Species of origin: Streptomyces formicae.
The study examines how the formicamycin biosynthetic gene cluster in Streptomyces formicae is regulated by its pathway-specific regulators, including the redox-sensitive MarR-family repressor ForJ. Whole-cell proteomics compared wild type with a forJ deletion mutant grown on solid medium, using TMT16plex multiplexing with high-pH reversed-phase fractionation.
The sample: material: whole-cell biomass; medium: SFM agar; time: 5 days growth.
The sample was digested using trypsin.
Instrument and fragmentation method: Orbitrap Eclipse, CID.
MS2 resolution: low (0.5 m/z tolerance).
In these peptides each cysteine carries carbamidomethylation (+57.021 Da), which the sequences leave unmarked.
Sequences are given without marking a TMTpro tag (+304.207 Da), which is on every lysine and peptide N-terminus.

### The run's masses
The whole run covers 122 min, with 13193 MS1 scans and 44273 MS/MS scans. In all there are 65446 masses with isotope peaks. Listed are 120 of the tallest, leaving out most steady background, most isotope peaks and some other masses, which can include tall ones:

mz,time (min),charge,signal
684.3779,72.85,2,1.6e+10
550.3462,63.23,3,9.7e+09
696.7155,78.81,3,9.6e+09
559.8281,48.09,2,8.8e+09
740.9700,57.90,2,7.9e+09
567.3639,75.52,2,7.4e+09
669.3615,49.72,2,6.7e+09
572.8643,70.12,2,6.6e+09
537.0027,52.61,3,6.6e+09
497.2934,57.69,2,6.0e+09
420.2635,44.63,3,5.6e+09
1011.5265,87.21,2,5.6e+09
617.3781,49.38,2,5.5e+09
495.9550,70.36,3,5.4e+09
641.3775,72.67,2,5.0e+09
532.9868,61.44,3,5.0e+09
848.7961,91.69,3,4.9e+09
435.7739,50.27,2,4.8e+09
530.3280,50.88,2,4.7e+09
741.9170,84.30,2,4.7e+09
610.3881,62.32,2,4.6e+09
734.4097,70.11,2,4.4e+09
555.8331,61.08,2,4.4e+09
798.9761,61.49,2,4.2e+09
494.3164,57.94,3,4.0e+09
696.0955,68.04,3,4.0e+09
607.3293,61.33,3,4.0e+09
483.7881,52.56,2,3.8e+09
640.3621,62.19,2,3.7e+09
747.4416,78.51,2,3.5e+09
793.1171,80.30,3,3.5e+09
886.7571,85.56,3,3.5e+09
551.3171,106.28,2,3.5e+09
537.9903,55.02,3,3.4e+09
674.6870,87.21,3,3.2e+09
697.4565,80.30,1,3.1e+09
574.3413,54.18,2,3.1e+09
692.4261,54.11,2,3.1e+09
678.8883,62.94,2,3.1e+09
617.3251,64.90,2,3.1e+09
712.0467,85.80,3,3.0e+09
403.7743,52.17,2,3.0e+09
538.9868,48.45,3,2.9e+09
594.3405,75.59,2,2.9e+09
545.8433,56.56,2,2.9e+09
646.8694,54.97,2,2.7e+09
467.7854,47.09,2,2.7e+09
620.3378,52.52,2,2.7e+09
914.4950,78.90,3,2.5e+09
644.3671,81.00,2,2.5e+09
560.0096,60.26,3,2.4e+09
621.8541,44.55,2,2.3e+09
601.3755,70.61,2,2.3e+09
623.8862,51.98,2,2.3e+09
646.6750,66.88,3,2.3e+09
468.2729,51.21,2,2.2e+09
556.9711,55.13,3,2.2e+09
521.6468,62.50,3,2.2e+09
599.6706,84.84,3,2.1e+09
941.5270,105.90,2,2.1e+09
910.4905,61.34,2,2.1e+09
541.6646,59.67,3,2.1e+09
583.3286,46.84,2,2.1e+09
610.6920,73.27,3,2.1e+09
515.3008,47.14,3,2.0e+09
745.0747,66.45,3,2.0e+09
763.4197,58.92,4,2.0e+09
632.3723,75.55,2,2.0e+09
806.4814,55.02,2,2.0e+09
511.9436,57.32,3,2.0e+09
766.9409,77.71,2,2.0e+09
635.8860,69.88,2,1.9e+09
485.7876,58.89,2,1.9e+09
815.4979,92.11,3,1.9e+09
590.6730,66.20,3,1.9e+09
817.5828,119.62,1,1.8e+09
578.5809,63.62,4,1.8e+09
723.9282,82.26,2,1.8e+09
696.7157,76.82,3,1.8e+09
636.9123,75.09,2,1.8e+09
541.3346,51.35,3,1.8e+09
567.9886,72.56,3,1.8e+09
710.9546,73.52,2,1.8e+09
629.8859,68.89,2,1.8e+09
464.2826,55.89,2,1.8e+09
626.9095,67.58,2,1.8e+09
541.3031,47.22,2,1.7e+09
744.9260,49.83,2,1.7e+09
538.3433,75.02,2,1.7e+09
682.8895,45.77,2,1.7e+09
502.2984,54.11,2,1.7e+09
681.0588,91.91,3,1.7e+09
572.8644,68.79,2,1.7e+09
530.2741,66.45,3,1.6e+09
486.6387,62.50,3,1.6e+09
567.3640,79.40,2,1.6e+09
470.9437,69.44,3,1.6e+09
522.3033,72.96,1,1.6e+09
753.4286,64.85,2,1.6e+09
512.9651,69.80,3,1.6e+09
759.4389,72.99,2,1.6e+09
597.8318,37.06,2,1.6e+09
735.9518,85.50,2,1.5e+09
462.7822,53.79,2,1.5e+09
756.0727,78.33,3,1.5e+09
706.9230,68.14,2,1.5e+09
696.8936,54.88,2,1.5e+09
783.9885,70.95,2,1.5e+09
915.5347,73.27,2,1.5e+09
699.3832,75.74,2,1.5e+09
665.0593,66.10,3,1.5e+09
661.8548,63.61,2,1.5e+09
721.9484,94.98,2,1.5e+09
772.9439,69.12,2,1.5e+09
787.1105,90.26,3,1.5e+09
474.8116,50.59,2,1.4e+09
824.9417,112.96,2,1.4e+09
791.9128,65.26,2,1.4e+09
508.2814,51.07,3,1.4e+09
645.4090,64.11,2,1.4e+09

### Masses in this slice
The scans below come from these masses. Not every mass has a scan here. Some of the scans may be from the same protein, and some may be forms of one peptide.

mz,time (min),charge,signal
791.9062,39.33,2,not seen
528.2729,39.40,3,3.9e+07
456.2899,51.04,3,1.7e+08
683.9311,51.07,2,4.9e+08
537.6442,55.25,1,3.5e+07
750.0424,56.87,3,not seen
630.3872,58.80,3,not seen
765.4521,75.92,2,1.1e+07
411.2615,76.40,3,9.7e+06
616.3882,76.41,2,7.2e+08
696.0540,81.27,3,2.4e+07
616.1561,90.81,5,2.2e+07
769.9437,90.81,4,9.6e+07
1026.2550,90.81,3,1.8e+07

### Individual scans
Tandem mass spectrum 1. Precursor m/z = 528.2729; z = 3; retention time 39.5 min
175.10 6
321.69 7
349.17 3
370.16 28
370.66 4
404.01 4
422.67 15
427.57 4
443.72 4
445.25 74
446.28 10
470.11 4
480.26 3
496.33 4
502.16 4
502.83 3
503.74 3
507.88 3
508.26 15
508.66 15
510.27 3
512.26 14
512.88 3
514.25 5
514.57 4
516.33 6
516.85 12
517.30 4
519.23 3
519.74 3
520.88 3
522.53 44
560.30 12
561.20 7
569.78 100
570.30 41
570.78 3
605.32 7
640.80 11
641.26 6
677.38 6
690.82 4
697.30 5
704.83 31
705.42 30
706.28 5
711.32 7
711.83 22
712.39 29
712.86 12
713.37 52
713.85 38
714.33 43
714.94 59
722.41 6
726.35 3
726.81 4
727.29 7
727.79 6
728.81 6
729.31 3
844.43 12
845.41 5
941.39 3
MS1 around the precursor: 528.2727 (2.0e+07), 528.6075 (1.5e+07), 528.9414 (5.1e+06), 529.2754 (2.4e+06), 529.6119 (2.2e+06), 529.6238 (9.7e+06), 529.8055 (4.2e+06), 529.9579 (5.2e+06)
Peak identities:
y(1) +R: 175.10
y(4) +AAQ: 445.25
y(5) +D: 560.30
y(6) +H: 697.30
y(6)++: 349.17
y(7) +F: 844.43
y(7)++: 422.67
y(8)++ +D: 480.26
b(3)++ +YRD: 370.16
b(5)++ +FH: 512.26
b(6)++ +D: 569.78
b(7)++ +A: 605.32
b(8)++ +A: 640.80
b(9)++ +Q: 704.83
b(3)-NH3: 722.41
precursor-H2O+++: 522.53
y(4) 13C: 446.28
y(7) 13C: 845.41
Candidate sequences:
1. YRDFHDAAQR, almost certain, 99%
Protein: Xaa-Pro aminopeptidase (KY5_3975, A0A291QC02)

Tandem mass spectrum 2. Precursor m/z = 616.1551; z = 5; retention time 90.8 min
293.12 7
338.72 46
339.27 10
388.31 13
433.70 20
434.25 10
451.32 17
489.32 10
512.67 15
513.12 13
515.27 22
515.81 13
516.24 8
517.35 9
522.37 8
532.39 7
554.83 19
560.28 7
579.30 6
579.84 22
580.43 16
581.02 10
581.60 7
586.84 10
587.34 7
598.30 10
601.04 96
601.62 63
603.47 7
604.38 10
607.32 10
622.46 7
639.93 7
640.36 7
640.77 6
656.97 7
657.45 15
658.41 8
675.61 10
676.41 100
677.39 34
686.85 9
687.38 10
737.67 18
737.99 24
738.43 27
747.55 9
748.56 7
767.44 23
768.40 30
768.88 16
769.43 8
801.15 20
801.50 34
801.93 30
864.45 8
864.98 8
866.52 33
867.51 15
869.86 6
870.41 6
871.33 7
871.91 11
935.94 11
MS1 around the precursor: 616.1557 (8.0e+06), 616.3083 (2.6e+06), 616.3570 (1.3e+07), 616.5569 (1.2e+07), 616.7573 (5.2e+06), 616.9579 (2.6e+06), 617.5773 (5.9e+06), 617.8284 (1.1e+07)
Peak identities:
y(1) +K: 451.32
y(2) +A: 522.37
y(3) +G: 579.30
y(4) +P: 676.41
y(4)++: 338.72
y(6)++ +VK: 604.38
y(7)++ +A: 639.93
y(8)++ +A: 675.61
b(4): 767.44
b(5) +V: 866.52
b(13)++: 864.45
y(4) 13C: 677.39
b(5) 13C: 867.51
Candidate sequences:
1. IYDAVYEAQEAGIAAVKPGAK, almost certain, 99%
Protein: Xaa-Pro aminopeptidase (KY5_3975, A0A291QC02)

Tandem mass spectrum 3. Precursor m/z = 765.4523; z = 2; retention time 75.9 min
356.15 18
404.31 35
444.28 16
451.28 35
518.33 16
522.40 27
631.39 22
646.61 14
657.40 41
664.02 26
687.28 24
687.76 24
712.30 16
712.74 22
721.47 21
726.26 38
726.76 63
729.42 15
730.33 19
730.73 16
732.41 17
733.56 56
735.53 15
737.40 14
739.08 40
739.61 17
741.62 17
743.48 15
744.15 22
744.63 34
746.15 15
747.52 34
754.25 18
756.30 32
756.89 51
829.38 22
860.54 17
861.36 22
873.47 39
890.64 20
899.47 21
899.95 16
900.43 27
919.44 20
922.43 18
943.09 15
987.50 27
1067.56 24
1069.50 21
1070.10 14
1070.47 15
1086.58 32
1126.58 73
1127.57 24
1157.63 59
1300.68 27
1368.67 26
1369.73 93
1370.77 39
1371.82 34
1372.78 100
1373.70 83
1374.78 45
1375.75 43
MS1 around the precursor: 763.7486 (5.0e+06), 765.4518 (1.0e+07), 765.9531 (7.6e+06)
Peak identities:
y(4): 444.28
y(6) +NV: 657.40
y(8) +LE: 899.47
y(10) +NL: 1126.58
b(1) +V: 404.31
b(2) +N: 518.33
b(3) +L: 631.39
b(4) +L: 744.63
b(5) +E: 873.47
b(6) +N: 987.50
b(7) +V: 1086.58
b(8) +A: 1157.63
y(3)-NH3: 356.15
b(7)-NH3: 1069.50
precursor-H2O++: 756.89
y(10) 13C: 1127.57
Candidate sequences:
1. VNLLENVAPTR, almost certain, 99%
Protein: Pantothenate kinase (coaA, A0A291QDS0)

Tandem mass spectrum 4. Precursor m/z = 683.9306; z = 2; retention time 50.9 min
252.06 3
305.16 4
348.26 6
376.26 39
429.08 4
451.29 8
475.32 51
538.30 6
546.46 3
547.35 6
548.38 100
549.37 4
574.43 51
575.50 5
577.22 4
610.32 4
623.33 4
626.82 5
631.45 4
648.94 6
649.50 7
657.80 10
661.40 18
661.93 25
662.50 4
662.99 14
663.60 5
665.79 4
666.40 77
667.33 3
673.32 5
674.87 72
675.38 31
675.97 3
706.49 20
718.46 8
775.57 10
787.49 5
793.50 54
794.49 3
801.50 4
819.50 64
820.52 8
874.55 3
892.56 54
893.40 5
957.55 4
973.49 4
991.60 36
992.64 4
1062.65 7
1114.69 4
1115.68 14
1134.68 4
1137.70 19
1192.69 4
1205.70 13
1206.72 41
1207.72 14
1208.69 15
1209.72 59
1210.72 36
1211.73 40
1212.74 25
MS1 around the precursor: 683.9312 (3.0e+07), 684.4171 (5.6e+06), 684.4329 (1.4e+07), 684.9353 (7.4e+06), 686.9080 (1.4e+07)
Peak identities:
y(1) +K: 451.29
y(2) +P: 548.38
y(3) +T: 649.50
y(4) +G: 706.49
y(5) +S: 793.50
y(6) +V: 892.56
y(7) +V: 991.60
b(1) +A: 376.26
b(2) +V: 475.32
b(3) +V: 574.43
b(4) +S: 661.40
b(5) +G: 718.46
b(6) +T: 819.50
y(3)-H2O: 631.45
y(5)-H2O: 775.57
y(6)-H2O: 874.55
b(6)-H2O: 801.50
a(1): 348.26
a(3): 546.46
precursor-H2O++: 674.87
y(2) 13C: 549.37
b(3) 13C: 575.50
y(5) 13C: 794.49
b(6) 13C: 820.52
y(6) 13C: 893.40
y(7) 13C: 992.64
Candidate sequences:
1. AVVSGTPK, almost certain, 99%
Protein: Large ribosomal subunit protein bL28 (rpmB, A0A291QH45)

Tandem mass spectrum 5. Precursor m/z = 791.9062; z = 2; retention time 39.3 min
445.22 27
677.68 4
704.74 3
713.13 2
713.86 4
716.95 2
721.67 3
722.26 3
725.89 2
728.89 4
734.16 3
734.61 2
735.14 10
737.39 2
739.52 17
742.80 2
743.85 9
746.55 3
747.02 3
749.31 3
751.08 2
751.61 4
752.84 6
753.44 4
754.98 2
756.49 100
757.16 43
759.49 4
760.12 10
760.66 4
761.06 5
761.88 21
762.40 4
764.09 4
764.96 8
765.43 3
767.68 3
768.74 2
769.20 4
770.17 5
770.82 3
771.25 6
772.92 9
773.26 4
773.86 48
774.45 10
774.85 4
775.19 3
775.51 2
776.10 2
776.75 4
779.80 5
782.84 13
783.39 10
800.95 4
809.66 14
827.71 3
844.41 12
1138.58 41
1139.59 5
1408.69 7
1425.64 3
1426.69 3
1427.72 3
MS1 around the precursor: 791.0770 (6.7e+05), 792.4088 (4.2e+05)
Peak identities:
y(4): 445.22
y(7) +FHD: 844.41
b(3) +YRD: 739.52
b(6) +FHD: 1138.58
b(9) +AAQ: 1408.69
precursor-H2O++: 782.84
b(6) 13C: 1139.59
Candidate sequences:
1. YRDFHDAAQR, highly likely, 90%
Protein: Xaa-Pro aminopeptidase (KY5_3975, A0A291QC02)

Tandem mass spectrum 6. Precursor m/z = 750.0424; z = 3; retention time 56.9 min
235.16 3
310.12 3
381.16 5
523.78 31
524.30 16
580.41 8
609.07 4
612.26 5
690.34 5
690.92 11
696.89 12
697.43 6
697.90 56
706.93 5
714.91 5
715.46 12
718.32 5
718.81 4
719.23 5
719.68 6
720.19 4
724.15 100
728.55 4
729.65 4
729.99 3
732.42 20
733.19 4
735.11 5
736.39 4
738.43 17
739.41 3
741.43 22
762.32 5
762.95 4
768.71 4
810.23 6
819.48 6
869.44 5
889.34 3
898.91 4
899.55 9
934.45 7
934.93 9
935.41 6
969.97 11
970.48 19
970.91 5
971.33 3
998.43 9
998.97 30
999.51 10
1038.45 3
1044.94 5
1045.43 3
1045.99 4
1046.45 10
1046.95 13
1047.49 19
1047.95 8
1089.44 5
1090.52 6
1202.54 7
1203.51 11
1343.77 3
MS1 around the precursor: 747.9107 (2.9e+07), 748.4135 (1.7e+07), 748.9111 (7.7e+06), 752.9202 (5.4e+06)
Peak identities:
y(3) +GPH: 310.12
y(4) +A: 381.16
y(6) +CA: 612.26
y(9) +GSI: 869.44
y(11) +GY: 1089.44
y(12) +I: 1202.54
b(7): 1046.45
b(7)++: 523.78
b(8)++ +I: 580.41
b(9)++ +G: 609.07
b(10)++ +Y: 690.34
b(11)++ +G: 718.81
b(12)++ +S: 762.32
b(14)++ +IC: 898.91
b(15)++ +A: 934.93
b(16)++ +A: 970.48
b(17)++ +G: 998.97
b(18)++ +P: 1047.49
y(2)-H2O: 235.16
a(4): 732.42
Candidate sequences:
1. ARVEGNDIGYGSICAAGPH, almost certain, 99%
Protein: Xaa-Pro aminopeptidase (KY5_3975, A0A291QC02)

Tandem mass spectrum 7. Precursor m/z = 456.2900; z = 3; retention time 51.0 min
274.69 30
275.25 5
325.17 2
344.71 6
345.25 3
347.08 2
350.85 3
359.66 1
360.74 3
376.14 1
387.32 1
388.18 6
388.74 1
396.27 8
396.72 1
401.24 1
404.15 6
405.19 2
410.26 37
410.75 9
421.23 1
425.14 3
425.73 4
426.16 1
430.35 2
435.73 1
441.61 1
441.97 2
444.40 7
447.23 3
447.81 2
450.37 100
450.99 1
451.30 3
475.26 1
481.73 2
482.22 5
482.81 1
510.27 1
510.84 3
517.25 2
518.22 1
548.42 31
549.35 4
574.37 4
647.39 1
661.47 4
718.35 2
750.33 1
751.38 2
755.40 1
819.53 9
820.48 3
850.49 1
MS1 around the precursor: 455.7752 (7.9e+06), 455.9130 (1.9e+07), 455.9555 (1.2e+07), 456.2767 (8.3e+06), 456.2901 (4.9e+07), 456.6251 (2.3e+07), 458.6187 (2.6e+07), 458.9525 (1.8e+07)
The same neutral mass as scan 4, at another charge and at about the same time. Recurring here: that scan's b(3), b(4), b(5), b(6) and y(2).
Peak identities:
y(2) +PK: 548.42
y(2)++: 274.69
b(3) +AVV: 574.37
b(4) +S: 661.47
b(5) +G: 718.35
b(6) +T: 819.53
b(6)++: 410.26
b(5)-H2O++: 350.85
precursor-H2O+++: 450.37
y(2) 13C: 549.35
b(6) 13C: 820.48
Candidate sequences:
1. AVVSGTPK, almost certain, 99%
Protein: Large ribosomal subunit protein bL28 (rpmB, A0A291QH45)

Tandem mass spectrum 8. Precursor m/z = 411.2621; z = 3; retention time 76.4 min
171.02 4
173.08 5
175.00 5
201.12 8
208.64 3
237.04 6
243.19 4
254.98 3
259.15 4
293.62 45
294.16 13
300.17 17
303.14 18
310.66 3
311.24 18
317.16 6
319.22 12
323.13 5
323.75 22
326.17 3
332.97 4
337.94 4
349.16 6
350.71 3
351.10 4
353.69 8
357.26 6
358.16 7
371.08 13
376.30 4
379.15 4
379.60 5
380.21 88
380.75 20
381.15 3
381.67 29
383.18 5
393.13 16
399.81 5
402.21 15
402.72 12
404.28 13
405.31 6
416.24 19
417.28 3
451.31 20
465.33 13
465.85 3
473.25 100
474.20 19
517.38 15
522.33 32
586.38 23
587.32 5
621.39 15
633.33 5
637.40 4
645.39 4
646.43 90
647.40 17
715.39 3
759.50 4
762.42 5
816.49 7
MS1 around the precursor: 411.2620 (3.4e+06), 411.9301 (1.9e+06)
Peak identities:
y(2) +QR: 303.14
y(3) +L: 416.24
y(4) +G: 473.25
y(5) +L: 586.38
y(5)++: 293.62
y(6) +E: 715.39
y(6)++: 358.16
b(1) +V: 404.28
b(2) +L: 517.38
b(3) +E: 646.43
b(3)++: 323.75
b(4) +L: 759.50
b(4)++: 380.21
b(5) +G: 816.49
b(6)++ +L: 465.33
a(1): 376.30
y(3) 13C: 417.28
y(4) 13C: 474.20
y(5) 13C: 587.32
b(3) 13C: 647.40
Candidate sequences:
1. VLELGLQR, almost certain, 99%
Protein: Xaa-Pro aminopeptidase (KY5_3975, A0A291QC02)

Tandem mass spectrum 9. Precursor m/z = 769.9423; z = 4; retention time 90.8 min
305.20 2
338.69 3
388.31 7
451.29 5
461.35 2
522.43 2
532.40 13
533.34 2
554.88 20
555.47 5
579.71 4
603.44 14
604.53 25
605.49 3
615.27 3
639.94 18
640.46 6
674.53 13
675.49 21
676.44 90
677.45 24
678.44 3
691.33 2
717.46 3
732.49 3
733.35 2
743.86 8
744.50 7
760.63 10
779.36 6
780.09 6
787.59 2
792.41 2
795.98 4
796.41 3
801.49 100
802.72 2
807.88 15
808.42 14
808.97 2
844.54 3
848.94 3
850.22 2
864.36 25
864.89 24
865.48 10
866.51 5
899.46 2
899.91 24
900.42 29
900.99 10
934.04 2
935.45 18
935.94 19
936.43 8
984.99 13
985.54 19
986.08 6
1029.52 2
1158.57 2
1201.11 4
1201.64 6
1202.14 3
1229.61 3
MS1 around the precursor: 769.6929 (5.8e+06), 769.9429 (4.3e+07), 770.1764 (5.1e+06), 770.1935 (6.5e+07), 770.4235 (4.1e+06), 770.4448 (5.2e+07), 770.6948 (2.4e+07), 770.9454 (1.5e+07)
Same neutral mass as scan 2, in a different charge state and at about the same time. The peaks in common include scan 2's b(13)++, y(1), y(2), y(4), y(4)++, y(6)++, y(7)++ and y(8)++.
Peak identities:
y(1) +K: 451.29
y(2) +A: 522.43
y(4) +PG: 676.44
y(4)++: 338.69
y(5)++ +K: 554.88
y(6)++ +V: 604.53
y(7)++ +A: 639.94
y(8)++ +A: 675.49
y(10)++ +GI: 760.63
y(11)++ +A: 795.98
b(6): 1029.52
b(7) +E: 1158.57
b(8) +A: 1229.61
b(10)++ +QE: 743.86
b(11)++ +A: 779.36
b(12)++ +G: 807.88
b(13)++ +I: 864.36
b(14)++ +A: 900.42
b(15)++ +A: 935.94
b(16)++ +V: 984.99
b(17)++ +K: 1201.11
y(4) 13C: 677.45
Candidate sequences:
1. IYDAVYEAQEAGIAAVKPGAK, almost certain, 99%
Protein: Xaa-Pro aminopeptidase (KY5_3975, A0A291QC02)

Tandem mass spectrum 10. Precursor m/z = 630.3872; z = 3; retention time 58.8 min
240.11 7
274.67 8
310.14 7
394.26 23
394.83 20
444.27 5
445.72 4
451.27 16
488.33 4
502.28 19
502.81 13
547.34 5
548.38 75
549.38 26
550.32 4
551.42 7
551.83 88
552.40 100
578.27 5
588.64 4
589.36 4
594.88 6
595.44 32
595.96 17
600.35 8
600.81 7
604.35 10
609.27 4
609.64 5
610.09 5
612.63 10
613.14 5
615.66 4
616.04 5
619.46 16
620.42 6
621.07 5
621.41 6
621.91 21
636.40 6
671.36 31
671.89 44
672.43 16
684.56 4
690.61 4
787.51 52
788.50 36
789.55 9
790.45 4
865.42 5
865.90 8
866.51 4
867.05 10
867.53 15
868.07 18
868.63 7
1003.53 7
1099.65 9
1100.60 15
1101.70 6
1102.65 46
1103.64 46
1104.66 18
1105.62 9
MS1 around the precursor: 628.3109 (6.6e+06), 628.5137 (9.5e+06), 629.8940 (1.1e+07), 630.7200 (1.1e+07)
Peak identities:
y(1) +K: 451.27
y(3) +AP: 619.46
y(5) +PA: 787.51
y(5)++: 394.26
b(5)++: 445.72
b(6) +L: 1003.53
b(6)++: 502.28
b(7) +V: 1102.65
b(7)++: 551.83
b(8)++ +P: 600.35
y(2) or b(2): 548.38
b(10)++ or y(10)++: 671.36
y(3) 13C: 620.42
Candidate sequences:
1. RSENVLVPAAPK, almost certain, 99%
Protein: D-lactate dehydrogenase (KY5_2101c, A0A291Q5X5)

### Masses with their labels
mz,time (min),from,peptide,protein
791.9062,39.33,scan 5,YRDFHDAAQR,Xaa-Pro aminopeptidase (A0A291QC02)
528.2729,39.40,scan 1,YRDFHDAAQR,Xaa-Pro aminopeptidase (A0A291QC02)
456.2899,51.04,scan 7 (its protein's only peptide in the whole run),AVVSGTPK,rpmB (rests on one peptide)
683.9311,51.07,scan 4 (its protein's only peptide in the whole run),AVVSGTPK,rpmB (rests on one peptide)
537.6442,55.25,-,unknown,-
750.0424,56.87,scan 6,ARVEGNDIGYGSICAAGPH,Xaa-Pro aminopeptidase (A0A291QC02)
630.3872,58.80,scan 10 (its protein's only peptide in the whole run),RSENVLVPAAPK,D-lactate dehydrogenase (A0A291Q5X5) (rests on one peptide)
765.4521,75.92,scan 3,VNLLENVAPTR,coaA
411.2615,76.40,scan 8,VLELGLQR,Xaa-Pro aminopeptidase (A0A291QC02)
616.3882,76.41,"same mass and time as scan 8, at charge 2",VLELGLQR,Xaa-Pro aminopeptidase (A0A291QC02)
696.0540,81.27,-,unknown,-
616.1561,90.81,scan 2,IYDAVYEAQEAGIAAVKPGAK,Xaa-Pro aminopeptidase (A0A291QC02)
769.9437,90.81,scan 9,IYDAVYEAQEAGIAAVKPGAK,Xaa-Pro aminopeptidase (A0A291QC02)
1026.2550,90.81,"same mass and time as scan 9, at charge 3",IYDAVYEAQEAGIAAVKPGAK,Xaa-Pro aminopeptidase (A0A291QC02)

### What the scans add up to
- Scans 1, 2, 5, 6, 8 and 9: 4 peptides of Xaa-Pro aminopeptidase (KY5_3975, A0A291QC02). These scans cover residues 264-282, 334-364 and 383-390 of its 487 residues.